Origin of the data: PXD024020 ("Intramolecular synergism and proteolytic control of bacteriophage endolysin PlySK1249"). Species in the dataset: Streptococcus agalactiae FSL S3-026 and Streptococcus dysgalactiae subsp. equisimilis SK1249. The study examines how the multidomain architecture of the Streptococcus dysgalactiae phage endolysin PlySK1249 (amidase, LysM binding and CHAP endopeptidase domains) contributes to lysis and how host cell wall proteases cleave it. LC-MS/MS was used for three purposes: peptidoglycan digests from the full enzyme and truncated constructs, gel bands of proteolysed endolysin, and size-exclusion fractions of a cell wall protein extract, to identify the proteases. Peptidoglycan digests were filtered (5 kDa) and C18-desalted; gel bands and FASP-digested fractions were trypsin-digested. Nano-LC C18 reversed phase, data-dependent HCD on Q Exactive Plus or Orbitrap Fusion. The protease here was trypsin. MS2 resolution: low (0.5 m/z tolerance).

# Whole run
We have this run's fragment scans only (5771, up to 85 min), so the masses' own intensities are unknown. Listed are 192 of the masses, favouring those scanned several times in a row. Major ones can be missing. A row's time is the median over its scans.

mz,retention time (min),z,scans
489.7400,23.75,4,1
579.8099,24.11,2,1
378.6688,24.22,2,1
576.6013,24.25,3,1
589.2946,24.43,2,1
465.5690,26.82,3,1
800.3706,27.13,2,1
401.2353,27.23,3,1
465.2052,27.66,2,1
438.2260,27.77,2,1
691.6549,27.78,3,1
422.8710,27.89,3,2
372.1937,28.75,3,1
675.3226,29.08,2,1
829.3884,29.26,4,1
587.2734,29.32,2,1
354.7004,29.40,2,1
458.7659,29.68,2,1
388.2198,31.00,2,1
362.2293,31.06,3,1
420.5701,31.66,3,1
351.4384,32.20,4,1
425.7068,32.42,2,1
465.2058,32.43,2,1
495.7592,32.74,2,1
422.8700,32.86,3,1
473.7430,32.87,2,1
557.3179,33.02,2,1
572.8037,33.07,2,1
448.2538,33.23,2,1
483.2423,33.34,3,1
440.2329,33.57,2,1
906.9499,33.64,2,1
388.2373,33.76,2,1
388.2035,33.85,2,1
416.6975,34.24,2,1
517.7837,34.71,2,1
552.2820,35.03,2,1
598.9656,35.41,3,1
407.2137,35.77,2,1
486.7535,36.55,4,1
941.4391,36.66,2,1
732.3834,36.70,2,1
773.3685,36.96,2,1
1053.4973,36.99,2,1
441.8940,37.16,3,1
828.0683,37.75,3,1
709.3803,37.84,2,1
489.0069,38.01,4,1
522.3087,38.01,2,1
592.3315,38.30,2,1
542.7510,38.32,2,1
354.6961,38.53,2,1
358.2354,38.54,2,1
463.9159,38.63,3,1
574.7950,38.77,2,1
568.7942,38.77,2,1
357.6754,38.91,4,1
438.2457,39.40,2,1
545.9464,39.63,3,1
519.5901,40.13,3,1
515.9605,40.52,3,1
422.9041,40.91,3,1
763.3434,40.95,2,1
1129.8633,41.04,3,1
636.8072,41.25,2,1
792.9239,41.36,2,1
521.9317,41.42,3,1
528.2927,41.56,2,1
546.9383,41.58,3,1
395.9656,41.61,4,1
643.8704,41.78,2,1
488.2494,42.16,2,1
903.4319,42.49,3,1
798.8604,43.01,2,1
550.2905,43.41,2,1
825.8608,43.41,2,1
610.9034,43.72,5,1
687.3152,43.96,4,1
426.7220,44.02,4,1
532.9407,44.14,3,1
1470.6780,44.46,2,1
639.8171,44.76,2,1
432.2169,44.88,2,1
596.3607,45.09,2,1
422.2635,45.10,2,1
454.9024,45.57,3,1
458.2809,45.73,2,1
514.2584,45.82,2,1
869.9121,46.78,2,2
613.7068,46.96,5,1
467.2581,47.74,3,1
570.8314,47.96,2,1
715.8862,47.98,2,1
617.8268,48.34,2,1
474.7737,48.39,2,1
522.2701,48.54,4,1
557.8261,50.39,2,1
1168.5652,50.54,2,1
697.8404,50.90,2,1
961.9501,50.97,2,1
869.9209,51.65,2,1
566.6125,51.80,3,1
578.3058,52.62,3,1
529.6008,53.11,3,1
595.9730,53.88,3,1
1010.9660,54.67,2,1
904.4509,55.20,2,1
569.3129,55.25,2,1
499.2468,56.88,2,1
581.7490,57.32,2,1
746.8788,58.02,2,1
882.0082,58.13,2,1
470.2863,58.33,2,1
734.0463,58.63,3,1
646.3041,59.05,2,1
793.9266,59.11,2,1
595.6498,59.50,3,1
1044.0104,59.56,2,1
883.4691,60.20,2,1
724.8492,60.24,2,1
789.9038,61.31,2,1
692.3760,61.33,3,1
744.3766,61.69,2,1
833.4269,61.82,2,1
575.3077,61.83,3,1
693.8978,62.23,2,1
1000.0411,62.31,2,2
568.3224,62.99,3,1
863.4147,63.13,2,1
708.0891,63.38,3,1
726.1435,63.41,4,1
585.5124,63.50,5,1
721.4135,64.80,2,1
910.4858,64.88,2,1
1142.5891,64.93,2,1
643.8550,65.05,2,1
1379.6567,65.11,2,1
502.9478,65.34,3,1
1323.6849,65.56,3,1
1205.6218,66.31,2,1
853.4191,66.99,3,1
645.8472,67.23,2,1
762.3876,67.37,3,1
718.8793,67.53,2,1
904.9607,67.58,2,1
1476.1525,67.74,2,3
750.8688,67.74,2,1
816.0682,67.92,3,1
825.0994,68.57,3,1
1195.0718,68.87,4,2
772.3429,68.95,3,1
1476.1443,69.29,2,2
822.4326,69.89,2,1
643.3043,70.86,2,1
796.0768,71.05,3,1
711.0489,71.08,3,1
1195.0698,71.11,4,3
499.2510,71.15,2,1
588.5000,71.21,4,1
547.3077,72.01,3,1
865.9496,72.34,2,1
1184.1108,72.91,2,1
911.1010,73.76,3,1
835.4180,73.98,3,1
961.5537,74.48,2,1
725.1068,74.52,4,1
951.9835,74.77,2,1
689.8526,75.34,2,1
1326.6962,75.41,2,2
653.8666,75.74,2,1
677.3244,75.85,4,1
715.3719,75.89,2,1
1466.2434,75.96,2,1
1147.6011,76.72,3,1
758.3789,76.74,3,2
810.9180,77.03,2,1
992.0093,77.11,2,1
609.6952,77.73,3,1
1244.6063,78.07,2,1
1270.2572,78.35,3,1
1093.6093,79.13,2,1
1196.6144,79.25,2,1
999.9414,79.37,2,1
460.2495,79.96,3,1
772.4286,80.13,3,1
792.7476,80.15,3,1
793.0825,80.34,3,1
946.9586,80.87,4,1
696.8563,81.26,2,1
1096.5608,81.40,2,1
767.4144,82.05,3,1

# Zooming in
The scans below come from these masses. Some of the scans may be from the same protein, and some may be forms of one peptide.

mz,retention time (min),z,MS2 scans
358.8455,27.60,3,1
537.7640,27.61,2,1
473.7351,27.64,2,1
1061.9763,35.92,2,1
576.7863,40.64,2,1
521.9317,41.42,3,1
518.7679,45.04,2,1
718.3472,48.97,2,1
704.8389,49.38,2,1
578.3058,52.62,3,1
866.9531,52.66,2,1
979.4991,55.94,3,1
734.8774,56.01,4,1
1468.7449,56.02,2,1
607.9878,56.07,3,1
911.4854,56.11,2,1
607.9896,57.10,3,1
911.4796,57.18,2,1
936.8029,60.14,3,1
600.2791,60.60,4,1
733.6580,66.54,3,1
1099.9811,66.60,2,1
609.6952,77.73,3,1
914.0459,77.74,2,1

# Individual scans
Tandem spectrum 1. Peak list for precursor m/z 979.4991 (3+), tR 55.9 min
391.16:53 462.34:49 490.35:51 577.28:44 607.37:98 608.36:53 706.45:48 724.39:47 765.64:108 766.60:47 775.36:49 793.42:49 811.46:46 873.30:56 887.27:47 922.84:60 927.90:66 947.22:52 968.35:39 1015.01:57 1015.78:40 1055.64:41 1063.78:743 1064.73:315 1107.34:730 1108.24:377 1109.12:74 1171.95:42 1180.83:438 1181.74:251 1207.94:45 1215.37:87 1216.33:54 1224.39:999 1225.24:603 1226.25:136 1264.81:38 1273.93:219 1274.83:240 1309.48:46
Fragment annotation:
  391.16 b4
  462.34 a5
  490.35 b5
  577.28 b6
  706.45 b7-H2O
  724.39 b7
  765.64 y14++
  793.42 b8-H2O
  811.46 b8
  873.30 y26+++
  887.27 y17++
  922.84 y18++
  1015.01 y20++
  1063.78 y21++
  1107.34 y22++
  1180.83 y23++
  1215.37 y24-H2O++
  1224.39 y24++
  1273.93 y25++
  1274.83 b14-H2O
  1309.48 y26++
Putative peptide: VGYAVSFSPGQAGADGTYGHVAIVEEVKK (90%)
From: Immunogenic secreted protein (NCTC9828_00798, A0AB74H3F2)

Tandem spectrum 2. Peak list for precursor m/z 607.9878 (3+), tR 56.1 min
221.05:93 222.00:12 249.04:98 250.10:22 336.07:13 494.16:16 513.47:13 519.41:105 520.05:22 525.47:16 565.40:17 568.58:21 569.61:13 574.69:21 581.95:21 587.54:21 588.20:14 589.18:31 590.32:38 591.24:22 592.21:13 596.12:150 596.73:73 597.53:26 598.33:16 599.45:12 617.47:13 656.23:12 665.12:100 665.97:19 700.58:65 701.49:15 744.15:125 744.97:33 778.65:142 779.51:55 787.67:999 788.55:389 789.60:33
Fragment annotation:
  221.05 a2
  249.04 b2
  519.41 y15-H2O+++
  665.12 y12++
  700.58 y13++
  744.15 y14++
  778.65 y15-H2O++
  787.67 y15++
Putative peptide: TFSSAQAAQLTYVIGHK (90%)
From: Immunogenic secreted protein (NCTC9828_00798, A0AB74H3F2)

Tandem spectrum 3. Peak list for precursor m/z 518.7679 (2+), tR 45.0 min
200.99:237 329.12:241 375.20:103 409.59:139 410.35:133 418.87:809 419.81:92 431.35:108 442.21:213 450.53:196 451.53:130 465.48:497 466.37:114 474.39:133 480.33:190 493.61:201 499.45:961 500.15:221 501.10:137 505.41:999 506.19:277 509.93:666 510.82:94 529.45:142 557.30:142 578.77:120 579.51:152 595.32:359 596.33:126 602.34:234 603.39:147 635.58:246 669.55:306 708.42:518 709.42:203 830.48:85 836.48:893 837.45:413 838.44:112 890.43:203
Fragment annotation:
  200.99 b2
  329.12 b3
  418.87 y7++
  442.21 b4
  480.33 y4
  509.93 precursor-H2O++
  557.30 b5
  595.32 y5
  596.33 y5 isotope
  708.42 y6
  709.42 y6 isotope
  836.48 y7
  837.45 y7 isotope
  890.43 b8
Putative peptide: AEQLDGYLK (99%)
From: Immunogenic secreted protein (NCTC9828_00798, A0AB74H3F2)

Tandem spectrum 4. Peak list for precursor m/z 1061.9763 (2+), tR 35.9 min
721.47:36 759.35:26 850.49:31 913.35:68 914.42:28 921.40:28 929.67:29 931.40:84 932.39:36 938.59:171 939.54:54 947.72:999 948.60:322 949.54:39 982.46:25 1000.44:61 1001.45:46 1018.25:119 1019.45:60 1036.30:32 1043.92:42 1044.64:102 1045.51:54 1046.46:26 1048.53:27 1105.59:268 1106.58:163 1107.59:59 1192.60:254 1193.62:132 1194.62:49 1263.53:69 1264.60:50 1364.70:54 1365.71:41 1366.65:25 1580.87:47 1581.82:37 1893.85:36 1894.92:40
Fragment annotation:
  721.47 y7
  759.35 b7
  850.49 y8
  913.35 b9-H2O
  921.40 y9
  931.40 b9
  932.39 b9 isotope
  938.59 y19-H2O++
  947.72 y19++
  1000.44 b10-H2O
  1105.59 y11
  1106.58 y11 isotope
  1192.60 y12
  1193.62 y12 isotope
  1263.53 y13
  1264.60 y13 isotope
  1364.70 y14
  1365.71 y14 isotope
  1580.87 y16
  1581.82 y16 isotope
  1893.85 y19
  1894.92 y19 isotope
Putative peptide: TQPTDSETASPSAEGSLSTEK (45%) or TQPTDSETASPSAEGSISTEK (45%)
From: Immunogenic secreted protein (NCTC9828_00798, A0AB74H3F2)

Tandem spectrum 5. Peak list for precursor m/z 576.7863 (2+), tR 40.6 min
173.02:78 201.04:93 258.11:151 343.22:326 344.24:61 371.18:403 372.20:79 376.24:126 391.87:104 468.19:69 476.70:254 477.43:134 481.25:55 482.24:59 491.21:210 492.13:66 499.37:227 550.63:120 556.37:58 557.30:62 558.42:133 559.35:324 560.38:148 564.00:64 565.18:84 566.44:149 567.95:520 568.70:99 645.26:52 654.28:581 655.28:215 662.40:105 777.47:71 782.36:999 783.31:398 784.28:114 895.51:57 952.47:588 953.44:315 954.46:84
Fragment annotation:
  173.02 a2
  201.04 b2
  258.11 b3
  343.22 a4
  371.18 b4
  372.20 b4 isotope
  376.24 y3
  391.87 y6++
  476.70 y8++
  481.25 b5-H2O
  482.24 b5-NH3
  491.21 y4
  492.13 y4 isotope
  499.37 b5
  567.95 precursor-H2O++
  645.26 b6-NH3
  654.28 y5
  655.28 y5 isotope
  662.40 b6
  777.47 b7
  782.36 y6
  783.31 y6 isotope
  895.51 y7
  952.47 y8
  953.44 y8 isotope
Putative peptide: SLGIQYDSNR (99%)
From: Immunogenic secreted protein (NCTC9828_00798, A0AB74H3F2)

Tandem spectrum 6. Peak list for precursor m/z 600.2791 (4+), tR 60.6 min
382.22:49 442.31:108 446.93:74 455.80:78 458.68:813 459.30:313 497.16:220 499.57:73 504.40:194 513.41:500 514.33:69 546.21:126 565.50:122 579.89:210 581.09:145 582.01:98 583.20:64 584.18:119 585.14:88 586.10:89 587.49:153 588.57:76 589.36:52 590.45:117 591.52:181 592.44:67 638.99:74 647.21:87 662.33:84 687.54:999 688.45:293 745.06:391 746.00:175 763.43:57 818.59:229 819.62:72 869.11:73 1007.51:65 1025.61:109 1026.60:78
Fragment annotation:
  382.22 b7++
  442.31 b4
  455.80 b8++
  458.68 y12+++
  497.16 y13+++
  513.41 b9++
  546.21 y14+++
  565.50 y10++
  579.89 y15+++
  638.99 y11++
  662.33 b6
  687.54 y12++
  745.06 y13++
  763.43 b7
  818.59 y14++
  869.11 y15++
  1007.51 b9-H2O
  1025.61 b9
  1026.60 b9 isotope
Putative peptide: AKELGYTFDPFMGNGGDWQHK (90%)
From: Immunogenic secreted protein (NCTC9828_00798, A0AB74H3F2)

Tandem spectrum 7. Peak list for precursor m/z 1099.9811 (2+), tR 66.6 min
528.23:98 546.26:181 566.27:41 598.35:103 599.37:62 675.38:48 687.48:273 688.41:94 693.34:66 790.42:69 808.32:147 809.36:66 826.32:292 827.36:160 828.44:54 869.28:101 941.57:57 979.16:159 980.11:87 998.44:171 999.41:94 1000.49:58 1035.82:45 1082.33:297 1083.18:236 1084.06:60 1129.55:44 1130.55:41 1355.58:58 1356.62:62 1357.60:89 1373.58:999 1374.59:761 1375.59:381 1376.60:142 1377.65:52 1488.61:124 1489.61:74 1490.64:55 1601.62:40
Compared with scan 6, this peptide measures about 199.14 Da lighter. Recurring here: that scan's y12++ and y15++. Moved by the same mass: scan 6's b9 to 826.32 (b7 here).
Fragment annotation:
  546.26 b5-H2O
  598.35 y4
  687.48 y12++
  693.34 b6-H2O
  808.32 b7-H2O
  826.32 b7
  827.36 y7
  828.44 y7 isotope
  869.28 y15++
  979.16 y17++
  998.44 y9
  999.41 y9 isotope
  1129.55 y10
  1356.62 y12-NH3
  1373.58 y12
  1374.59 y12 isotope
  1488.61 y13
  1489.61 y13 isotope
  1601.62 b15
Putative peptide: ELGYTFDPFMGNGGDWQHK (99%)
From: Immunogenic secreted protein (NCTC9828_00798, A0AB74H3F2)

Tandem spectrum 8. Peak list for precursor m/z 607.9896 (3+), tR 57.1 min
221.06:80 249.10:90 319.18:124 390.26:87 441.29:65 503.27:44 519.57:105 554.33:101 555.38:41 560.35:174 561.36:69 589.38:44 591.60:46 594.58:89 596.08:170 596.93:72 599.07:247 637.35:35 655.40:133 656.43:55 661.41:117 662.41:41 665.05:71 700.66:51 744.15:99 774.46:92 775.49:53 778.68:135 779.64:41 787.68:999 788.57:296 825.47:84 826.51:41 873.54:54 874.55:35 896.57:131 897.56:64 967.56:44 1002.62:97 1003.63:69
The same precursor as scan 2. The peaks in common include scan 2's b2, y12++, y13++, y14++ and y15++.
Fragment annotation:
  221.06 a2
  249.10 b2
  503.27 b10++
  665.05 y12++
  700.66 y13++
  744.15 y14++
  778.68 y15-H2O++
  787.68 y15++
Putative peptide: TFSSAQAAQLTYVIGHK (90%)
From: Immunogenic secreted protein (NCTC9828_00798, A0AB74H3F2)

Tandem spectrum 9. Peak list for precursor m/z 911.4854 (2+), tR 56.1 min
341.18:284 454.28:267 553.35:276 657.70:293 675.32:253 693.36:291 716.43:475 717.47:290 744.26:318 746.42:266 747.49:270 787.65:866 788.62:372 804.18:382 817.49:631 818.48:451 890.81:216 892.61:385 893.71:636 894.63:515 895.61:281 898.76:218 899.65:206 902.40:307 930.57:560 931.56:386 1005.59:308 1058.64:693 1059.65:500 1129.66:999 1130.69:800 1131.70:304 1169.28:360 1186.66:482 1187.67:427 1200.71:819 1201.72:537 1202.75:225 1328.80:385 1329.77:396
Fragment annotation:
  341.18 y3
  454.28 y4
  553.35 y5
  675.32 b7-H2O
  693.36 b7
  716.43 y6
  717.47 y6 isotope
  744.26 y14++
  746.42 b8-H2O
  747.49 b8-NH3
  787.65 y15++
  817.49 y7
  902.40 precursor-H2O++
  930.57 y8
  931.56 y8 isotope
  1005.59 b10
  1058.64 y9
  1059.65 y9 isotope
  1129.66 y10
  1130.69 y10 isotope
  1200.71 y11
  1201.72 y11 isotope
  1328.80 y12
  1329.77 y12 isotope
Putative peptide: TFSSAQAAQLTYVIGHK (99%)
From: Immunogenic secreted protein (NCTC9828_00798, A0AB74H3F2)

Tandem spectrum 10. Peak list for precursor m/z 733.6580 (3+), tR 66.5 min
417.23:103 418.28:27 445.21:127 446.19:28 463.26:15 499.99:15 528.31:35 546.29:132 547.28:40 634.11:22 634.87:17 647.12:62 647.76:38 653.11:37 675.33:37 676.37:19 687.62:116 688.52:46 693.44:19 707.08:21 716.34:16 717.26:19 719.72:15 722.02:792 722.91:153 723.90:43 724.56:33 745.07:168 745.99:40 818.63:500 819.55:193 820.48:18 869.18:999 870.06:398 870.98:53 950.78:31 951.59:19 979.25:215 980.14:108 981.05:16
Same neutral mass as scan 7, in a different charge state and at about the same time. The peaks in common include scan 7's y12++, y15++ and y17++.
Fragment annotation:
  445.21 b4-H2O
  446.19 b4-H2O isotope
  546.29 b5-H2O or y14+++
  634.11 y16+++
  653.11 y17+++
  687.62 y12++
  745.07 y13++
  818.63 y14++
  869.18 y15++
  979.25 y17++
Putative peptide: ELGYTFDPFMGNGGDWQHK (90%)
From: Immunogenic secreted protein (NCTC9828_00798, A0AB74H3F2)

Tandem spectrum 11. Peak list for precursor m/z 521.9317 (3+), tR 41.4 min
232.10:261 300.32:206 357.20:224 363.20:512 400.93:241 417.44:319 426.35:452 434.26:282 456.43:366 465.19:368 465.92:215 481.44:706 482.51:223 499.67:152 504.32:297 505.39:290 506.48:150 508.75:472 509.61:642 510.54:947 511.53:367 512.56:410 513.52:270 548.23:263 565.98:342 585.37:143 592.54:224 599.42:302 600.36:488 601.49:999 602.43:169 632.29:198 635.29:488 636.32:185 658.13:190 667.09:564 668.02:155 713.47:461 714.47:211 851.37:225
Fragment annotation:
  232.10 y2
  357.20 b7++
  363.20 y3
  400.93 b8++
  426.35 y8++
  434.26 y4
  456.43 b9-H2O++
  465.19 b9++
  508.75 b10++
  548.23 y5
  565.98 b11++
  592.54 b12-H2O++
  600.36 b6
  601.49 b12++
  632.29 y12++
  635.29 y6
  636.32 y6 isotope
  667.09 b13++
  713.47 b7
  714.47 b7 isotope
  851.37 y8
Putative peptide: KDGSVLISESNAMGR (99%)
From: Immunogenic secreted protein (NCTC9828_00798, A0AB74H3F2)

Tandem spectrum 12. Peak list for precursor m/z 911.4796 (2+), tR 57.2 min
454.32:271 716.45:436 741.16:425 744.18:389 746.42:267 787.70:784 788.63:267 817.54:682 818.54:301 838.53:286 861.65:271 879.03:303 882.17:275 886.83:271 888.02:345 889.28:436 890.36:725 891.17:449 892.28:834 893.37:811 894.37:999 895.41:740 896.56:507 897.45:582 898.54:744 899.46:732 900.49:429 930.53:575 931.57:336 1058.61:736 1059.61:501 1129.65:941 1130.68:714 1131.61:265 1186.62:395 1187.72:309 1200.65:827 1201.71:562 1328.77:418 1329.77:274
Same precursor as scan 9. The peaks in common include scan 9's y7, y8, y9, y10, y11, y12, y14++ and y15++.
Fragment annotation:
  454.32 y4
  716.45 y6
  744.18 y14++
  746.42 b8-H2O
  787.70 y15++
  817.54 y7
  818.54 y7 isotope
  838.53 b16++
  930.53 y8
  931.57 y8 isotope
  1058.61 y9
  1059.61 y9 isotope
  1129.65 y10
  1130.68 y10 isotope
  1200.65 y11
  1201.71 y11 isotope
  1328.77 y12
  1329.77 y12 isotope
Putative peptide: TFSSAQAAQLTYVIGHK (99%)
From: Immunogenic secreted protein (NCTC9828_00798, A0AB74H3F2)

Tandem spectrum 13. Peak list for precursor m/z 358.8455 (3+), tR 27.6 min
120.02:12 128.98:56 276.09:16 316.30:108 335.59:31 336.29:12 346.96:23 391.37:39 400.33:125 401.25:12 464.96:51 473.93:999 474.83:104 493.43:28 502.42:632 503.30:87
Fragment annotation:
  128.98 b2
  276.09 b3
  316.30 y8+++
  391.37 y7-H2O++
  400.33 y7++
  473.93 y8++
  493.43 y9-H2O++
  502.42 y9++
Putative peptide: AGFETTHSPK (99%)
From: Immunogenic secreted protein (NCTC9828_00798, A0AB74H3F2)

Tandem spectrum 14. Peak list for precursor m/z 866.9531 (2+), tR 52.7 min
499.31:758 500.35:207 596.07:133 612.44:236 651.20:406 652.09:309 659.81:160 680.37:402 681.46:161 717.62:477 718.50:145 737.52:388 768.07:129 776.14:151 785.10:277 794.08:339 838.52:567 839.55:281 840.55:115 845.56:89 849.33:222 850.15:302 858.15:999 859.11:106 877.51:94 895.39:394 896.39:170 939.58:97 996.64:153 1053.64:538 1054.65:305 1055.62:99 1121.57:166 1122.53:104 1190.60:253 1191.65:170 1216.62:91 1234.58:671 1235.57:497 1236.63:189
Fragment annotation:
  499.31 y5
  500.35 y5 isotope
  596.07 y12++
  612.44 y6
  659.81 y13++
  680.37 b5
  681.46 b5 isotope
  717.62 y14++
  737.52 b14++ or b6
  794.08 b15++
  838.52 y8
  839.55 y8 isotope
  858.15 precursor-H2O++
  877.51 b8-H2O
  895.39 b8
  896.39 b8 isotope
  939.58 y9
  996.64 y10
  1053.64 y11
  1054.65 y11 isotope
  1121.57 b10
  1122.53 b10 isotope
  1190.60 y12
  1191.65 y12 isotope
  1216.62 b11-H2O
  1234.58 b11
  1235.57 b11 isotope
Putative peptide: WIDQHGGTPEIPAALK (99%)
From: Immunogenic secreted protein (NCTC9828_00798, A0AB74H3F2)

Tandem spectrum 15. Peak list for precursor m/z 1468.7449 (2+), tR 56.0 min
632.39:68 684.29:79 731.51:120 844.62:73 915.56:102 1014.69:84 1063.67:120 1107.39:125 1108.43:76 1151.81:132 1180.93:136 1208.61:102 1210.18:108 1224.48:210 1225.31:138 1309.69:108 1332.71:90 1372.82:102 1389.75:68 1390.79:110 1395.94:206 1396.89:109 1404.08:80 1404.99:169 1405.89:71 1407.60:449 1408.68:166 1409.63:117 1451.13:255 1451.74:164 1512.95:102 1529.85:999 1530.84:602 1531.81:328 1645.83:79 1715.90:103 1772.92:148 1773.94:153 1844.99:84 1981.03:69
The same neutral mass as scan 1, in a different charge state and at about the same time. Shared peaks include scan 1's y21++, y22++, y23++ and y24++.
Fragment annotation:
  632.39 y5
  731.51 y6
  844.62 y7
  915.56 y8
  1014.69 y9
  1063.67 y21++
  1107.39 y22++
  1151.81 y10
  1180.93 y23++
  1208.61 y11
  1224.48 y24++
  1389.75 b15-H2O
  1390.79 y27++ or b15-NH3
  1395.94 b28++
  1407.60 b15
  1408.68 b15 isotope
  1512.95 y14-NH3
  1529.85 y14
  1530.84 y14 isotope
  1715.90 y16
  1772.92 y17
  1773.94 y17 isotope
Putative peptide: VGYAVSFSPGQAGADGTYGHVAIVEEVKK (99%)
From: Immunogenic secreted protein (NCTC9828_00798, A0AB74H3F2)

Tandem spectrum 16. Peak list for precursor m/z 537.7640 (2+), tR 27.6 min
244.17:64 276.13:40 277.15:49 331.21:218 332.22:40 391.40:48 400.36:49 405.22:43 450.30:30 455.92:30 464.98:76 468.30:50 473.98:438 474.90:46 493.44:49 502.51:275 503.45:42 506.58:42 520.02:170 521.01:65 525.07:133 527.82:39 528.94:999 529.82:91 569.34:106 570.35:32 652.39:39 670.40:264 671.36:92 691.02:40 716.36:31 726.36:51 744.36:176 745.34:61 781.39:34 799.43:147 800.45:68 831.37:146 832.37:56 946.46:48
Same neutral mass as scan 13, at another charge and at about the same time. The peaks in common include scan 13's b3, y7++, y8++ and y9++.
Fragment annotation:
  244.17 y2
  276.13 b3
  331.21 y3
  400.36 y7++
  405.22 b4
  450.30 y4-H2O
  468.30 y4
  473.98 y8++
  502.51 y9++
  528.94 precursor-H2O++
  569.34 y5
  570.35 y5 isotope
  652.39 y6-H2O
  670.40 y6
  671.36 y6 isotope
  716.36 a7
  726.36 b7-H2O
  744.36 b7
  745.34 b7 isotope
  781.39 y7-H2O
  799.43 y7
  800.45 y7 isotope
  831.37 b8
  832.37 b8 isotope
  946.46 y8
Putative peptide: AGFETTHSPK (99%)
From: Immunogenic secreted protein (NCTC9828_00798, A0AB74H3F2)

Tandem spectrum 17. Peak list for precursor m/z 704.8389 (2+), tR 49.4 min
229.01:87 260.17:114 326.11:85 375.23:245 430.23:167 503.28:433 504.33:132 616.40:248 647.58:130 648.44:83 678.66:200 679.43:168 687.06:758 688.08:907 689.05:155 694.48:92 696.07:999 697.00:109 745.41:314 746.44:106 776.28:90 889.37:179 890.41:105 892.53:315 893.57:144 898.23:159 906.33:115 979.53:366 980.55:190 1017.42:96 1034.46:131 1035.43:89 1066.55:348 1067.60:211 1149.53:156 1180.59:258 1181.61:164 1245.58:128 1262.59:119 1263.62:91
Fragment annotation:
  229.01 b2
  260.17 y2
  326.11 b3-NH3
  375.23 y3
  430.23 b4
  503.28 y4
  504.33 y4 isotope
  616.40 y5
  696.07 precursor-H2O++
  745.41 y6
  746.44 y6 isotope
  776.28 b7-NH3
  889.37 b8-NH3
  890.41 b8-NH3 isotope
  892.53 y7
  893.57 y7 isotope
  906.33 b8
  979.53 y8
  980.55 y8 isotope
  1017.42 b9-NH3
  1034.46 b9
  1035.43 b9 isotope
  1066.55 y9
  1067.60 y9 isotope
  1149.53 b10
  1180.59 y10
  1181.61 y10 isotope
  1245.58 b11-NH3
  1262.59 b11
  1263.62 b11 isotope
Putative peptide: NNNSSFEIQDLK (99%)
From: Immunogenic secreted protein (NCTC9828_00798, A0AB74H3F2)

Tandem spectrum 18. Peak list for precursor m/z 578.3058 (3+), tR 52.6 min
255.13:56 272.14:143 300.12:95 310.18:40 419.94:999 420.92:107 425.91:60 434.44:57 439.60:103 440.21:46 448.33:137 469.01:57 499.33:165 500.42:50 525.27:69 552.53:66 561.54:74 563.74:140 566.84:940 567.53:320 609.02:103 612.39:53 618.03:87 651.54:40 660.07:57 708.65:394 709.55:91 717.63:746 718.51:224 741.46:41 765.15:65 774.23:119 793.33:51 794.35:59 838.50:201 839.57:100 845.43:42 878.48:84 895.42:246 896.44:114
The same neutral mass as scan 14, in a different charge state and at about the same time. Shared peaks include scan 14's b8, y5, y6, y8, y13++ and y14++.
Fragment annotation:
  272.14 a2 or b4++
  300.12 b2
  419.94 y8++
  448.33 b8++
  499.33 y5
  500.42 y5 isotope
  525.27 b4-H2O
  561.54 b10++
  609.02 b11-H2O++
  612.39 y6
  618.03 b11++
  660.07 y13++
  708.65 y14-H2O++
  717.63 y14++
  741.46 y7
  774.23 y15++
  794.35 b7
  838.50 y8
  839.57 y8 isotope
  895.42 b8
  896.44 b8 isotope
Putative peptide: WIDQHGGTPEIPAALK (99%)
From: Immunogenic secreted protein (NCTC9828_00798, A0AB74H3F2)

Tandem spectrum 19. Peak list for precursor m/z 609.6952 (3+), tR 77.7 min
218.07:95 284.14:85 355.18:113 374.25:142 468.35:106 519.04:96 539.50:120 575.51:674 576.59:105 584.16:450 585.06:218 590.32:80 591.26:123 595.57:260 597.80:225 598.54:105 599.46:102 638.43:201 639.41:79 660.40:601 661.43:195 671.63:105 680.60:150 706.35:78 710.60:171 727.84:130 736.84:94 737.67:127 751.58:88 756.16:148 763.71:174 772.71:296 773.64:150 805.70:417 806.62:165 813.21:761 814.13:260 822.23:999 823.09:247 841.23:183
Fragment annotation:
  218.07 y2
  284.14 b3
  355.18 b4
  374.25 y4
  468.35 b5
  519.04 b11-H2O++
  539.50 b6
  575.51 b12-H2O++
  584.16 b12++
  595.57 y12++
  638.43 b7
  639.41 b7 isotope
  660.40 y7
  661.43 y7 isotope
  680.60 y14++
  736.84 y15++
  751.58 b8
  756.16 b16++
  772.71 y16++
  805.70 b17++
  813.21 y17-H2O++
  822.23 y17++
  841.23 b18++
Putative peptide: AIVAIAVLESSLGTQGVAK (99%)
From: Immunogenic secreted protein (NCTC9828_00798, A0AB74H3F2)

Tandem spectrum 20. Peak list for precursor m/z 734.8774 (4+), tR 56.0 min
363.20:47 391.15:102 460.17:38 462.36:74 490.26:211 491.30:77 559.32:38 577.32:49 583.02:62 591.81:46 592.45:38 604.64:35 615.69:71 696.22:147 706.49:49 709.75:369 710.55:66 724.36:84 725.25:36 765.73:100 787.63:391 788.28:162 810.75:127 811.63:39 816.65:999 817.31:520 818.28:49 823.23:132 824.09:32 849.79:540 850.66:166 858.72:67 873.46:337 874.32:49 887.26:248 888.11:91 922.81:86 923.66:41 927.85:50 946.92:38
Same neutral mass as scan 1, at another charge and at about the same time. Shared peaks include that scan's b4, b5, b6, b7, y14++, y17++, y18++ and y26+++.
Fragment annotation:
  391.15 b4
  490.26 b5
  491.30 b5 isotope
  559.32 b6-H2O
  577.32 b6
  709.75 y21+++
  724.36 b7
  725.25 b7 isotope
  765.73 y14++
  787.63 y23+++
  816.65 y24+++
  823.23 y15++
  849.79 y25+++
  858.72 y16++
  873.46 y26+++
  887.26 y17++
  922.81 y18++
Putative peptide: VGYAVSFSPGQAGADGTYGHVAIVEEVKK (99%)
From: Immunogenic secreted protein (NCTC9828_00798, A0AB74H3F2)

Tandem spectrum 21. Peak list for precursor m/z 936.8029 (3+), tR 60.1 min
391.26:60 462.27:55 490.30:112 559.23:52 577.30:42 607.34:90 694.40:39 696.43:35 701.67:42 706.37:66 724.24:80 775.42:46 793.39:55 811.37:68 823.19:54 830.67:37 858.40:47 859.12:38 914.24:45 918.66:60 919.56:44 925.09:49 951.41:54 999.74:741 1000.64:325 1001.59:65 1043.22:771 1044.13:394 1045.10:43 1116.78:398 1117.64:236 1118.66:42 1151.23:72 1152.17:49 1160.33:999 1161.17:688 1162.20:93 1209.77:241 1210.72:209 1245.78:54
Compared with scan 15, the neutral mass is about 128.09 Da lighter. Moved by the same mass, divided by the ion's charge: scan 15's y21++ to 999.74 (y20++ here), y22++ to 1043.22 (y21++ here), y23++ to 1116.78 (y22++ here), y24++ to 1160.33 (y23++ here).
Fragment annotation:
  391.26 b4
  462.27 a5
  490.30 b5
  559.23 b6-H2O
  577.30 b6
  706.37 b7-H2O
  793.39 b8-H2O
  811.37 b8
  823.19 y16++
  858.40 y17++
  999.74 y20++
  1043.22 y21++
  1116.78 y22++
  1160.33 y23++
  1209.77 y24++
Putative peptide: VGYAVSFSPGQAGADGTYGHVAIVEEVK (90%)
From: Immunogenic secreted protein (NCTC9828_00798, A0AB74H3F2)

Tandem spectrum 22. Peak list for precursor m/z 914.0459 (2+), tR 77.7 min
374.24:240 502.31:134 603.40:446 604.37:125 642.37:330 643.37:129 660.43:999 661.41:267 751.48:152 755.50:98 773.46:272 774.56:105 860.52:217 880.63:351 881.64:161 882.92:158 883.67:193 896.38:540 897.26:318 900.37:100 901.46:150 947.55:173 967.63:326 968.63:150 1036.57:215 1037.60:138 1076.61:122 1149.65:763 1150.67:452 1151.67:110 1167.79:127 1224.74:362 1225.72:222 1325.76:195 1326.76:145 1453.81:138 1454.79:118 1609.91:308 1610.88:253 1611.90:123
The same neutral mass as scan 19, in a different charge state and at about the same time. Recurring here: scan 19's b8, y4 and y7.
Fragment annotation:
  374.24 y4
  502.31 y5
  603.40 y6
  604.37 y6 isotope
  642.37 y7-H2O
  660.43 y7
  661.41 y7 isotope
  751.48 b8
  755.50 y8-H2O
  773.46 y8
  774.56 y8 isotope
  860.52 y9
  880.63 b9
  881.64 b9 isotope
  947.55 y10
  967.63 b10
  968.63 b10 isotope
  1036.57 b11-H2O
  1037.60 b11-H2O isotope
  1076.61 y11
  1149.65 b12-H2O
  1150.67 b12-H2O isotope
  1167.79 b12
  1224.74 b13
  1225.72 b13 isotope
  1325.76 b14
  1326.76 b14 isotope
  1453.81 b15
  1454.79 b15 isotope
  1609.91 b17
  1610.88 b17 isotope
Putative peptide: AIVAIAVLESSLGTQGVAK (90%)
From: Immunogenic secreted protein (NCTC9828_00798, A0AB74H3F2)

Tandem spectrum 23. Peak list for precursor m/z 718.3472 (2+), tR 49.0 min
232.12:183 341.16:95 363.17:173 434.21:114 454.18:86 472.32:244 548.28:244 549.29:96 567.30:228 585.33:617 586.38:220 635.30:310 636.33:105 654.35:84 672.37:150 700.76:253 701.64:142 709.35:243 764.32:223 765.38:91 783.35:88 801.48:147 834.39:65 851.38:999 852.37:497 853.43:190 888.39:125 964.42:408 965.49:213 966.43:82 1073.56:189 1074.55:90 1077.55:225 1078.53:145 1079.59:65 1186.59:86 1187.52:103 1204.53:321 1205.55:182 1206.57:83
Compared with scan 11, this peptide measures about 128.09 Da lighter. The peaks in common include scan 11's y3, y4, y5, y6 and y8. Shifted by that mass: that scan's b6 to 472.32 (b5 here), b7 to 585.33 (b6 here).
Fragment annotation:
  232.12 y2 or a3
  341.16 b4-H2O
  363.17 y3
  434.21 y4
  454.18 b5-H2O
  472.32 b5
  548.28 y5
  549.29 y5 isotope
  567.30 b6-H2O
  585.33 b6
  586.38 b6 isotope
  635.30 y6
  636.33 y6 isotope
  654.35 b7-H2O
  672.37 b7
  709.35 precursor-H2O++
  764.32 y7
  765.38 y7 isotope
  783.35 b8-H2O
  801.48 b8
  834.39 y8-NH3
  851.38 y8
  852.37 y8 isotope
  888.39 b9
  964.42 y9
  965.49 y9 isotope
  1073.56 b11
  1074.55 b11 isotope
  1077.55 y10
  1078.53 y10 isotope
  1186.59 b12-H2O
  1187.52 b12-NH3
  1204.53 b12
  1205.55 b12 isotope
Putative peptide: DGSVLISESNAMGR (99%)
From: Immunogenic secreted protein (NCTC9828_00798, A0AB74H3F2)

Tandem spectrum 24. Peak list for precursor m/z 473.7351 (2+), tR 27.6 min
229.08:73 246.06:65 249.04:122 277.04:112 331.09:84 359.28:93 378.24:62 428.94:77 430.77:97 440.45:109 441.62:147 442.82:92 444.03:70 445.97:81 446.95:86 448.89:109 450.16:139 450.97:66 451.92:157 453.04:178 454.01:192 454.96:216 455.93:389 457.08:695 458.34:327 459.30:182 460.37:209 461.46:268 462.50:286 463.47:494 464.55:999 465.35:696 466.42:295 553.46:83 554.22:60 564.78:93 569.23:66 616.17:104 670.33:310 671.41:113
Fragment annotation: -
Putative peptide: no reliable match

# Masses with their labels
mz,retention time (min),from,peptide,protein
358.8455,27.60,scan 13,AGFETTHSPK,Immunogenic secreted protein (A0AB74H3F2)
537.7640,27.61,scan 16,AGFETTHSPK,Immunogenic secreted protein (A0AB74H3F2)
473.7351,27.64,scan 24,unlabelled,-
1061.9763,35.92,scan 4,TQPTDSETASPSAEGSLSTEK (I or L uncertain),Immunogenic secreted protein (A0AB74H3F2)
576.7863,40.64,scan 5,SLGIQYDSNR,Immunogenic secreted protein (A0AB74H3F2)
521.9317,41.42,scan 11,KDGSVLISESNAMGR,Immunogenic secreted protein (A0AB74H3F2)
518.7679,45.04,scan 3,AEQLDGYLK,Immunogenic secreted protein (A0AB74H3F2)
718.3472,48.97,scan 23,DGSVLISESNAMGR,Immunogenic secreted protein (A0AB74H3F2)
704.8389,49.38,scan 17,NNNSSFEIQDLK,Immunogenic secreted protein (A0AB74H3F2)
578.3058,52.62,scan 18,WIDQHGGTPEIPAALK,Immunogenic secreted protein (A0AB74H3F2)
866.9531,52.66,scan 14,WIDQHGGTPEIPAALK,Immunogenic secreted protein (A0AB74H3F2)
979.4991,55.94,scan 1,VGYAVSFSPGQAGADGTYGHVAIVEEVKK,Immunogenic secreted protein (A0AB74H3F2)
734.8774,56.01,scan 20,VGYAVSFSPGQAGADGTYGHVAIVEEVKK,Immunogenic secreted protein (A0AB74H3F2)
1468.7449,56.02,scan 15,VGYAVSFSPGQAGADGTYGHVAIVEEVKK,Immunogenic secreted protein (A0AB74H3F2)
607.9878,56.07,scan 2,TFSSAQAAQLTYVIGHK,Immunogenic secreted protein (A0AB74H3F2)
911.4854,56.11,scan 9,TFSSAQAAQLTYVIGHK,Immunogenic secreted protein (A0AB74H3F2)
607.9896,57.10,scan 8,TFSSAQAAQLTYVIGHK,Immunogenic secreted protein (A0AB74H3F2)
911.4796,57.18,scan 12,TFSSAQAAQLTYVIGHK,Immunogenic secreted protein (A0AB74H3F2)
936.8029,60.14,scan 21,VGYAVSFSPGQAGADGTYGHVAIVEEVK,Immunogenic secreted protein (A0AB74H3F2)
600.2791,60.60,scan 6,AKELGYTFDPFMGNGGDWQHK,Immunogenic secreted protein (A0AB74H3F2)
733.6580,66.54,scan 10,ELGYTFDPFMGNGGDWQHK,Immunogenic secreted protein (A0AB74H3F2)
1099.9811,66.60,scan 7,ELGYTFDPFMGNGGDWQHK,Immunogenic secreted protein (A0AB74H3F2)
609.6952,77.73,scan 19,AIVAIAVLESSLGTQGVAK,Immunogenic secreted protein (A0AB74H3F2)
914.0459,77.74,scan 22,AIVAIAVLESSLGTQGVAK,Immunogenic secreted protein (A0AB74H3F2)

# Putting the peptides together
- Scans 1, 2, 3, 4, 5, 6, 7, 8, 9, 10, 11, 12, 13, 14, 15, 16, 17, 18, 19, 20, 21, 22 and 23: 14 peptides of Immunogenic secreted protein (NCTC9828_00798, A0AB74H3F2). These scans cover residues 55-75, 214-232, 251-269, 308-319, 358-373, 416-489 and 496-512 of its 512 residues.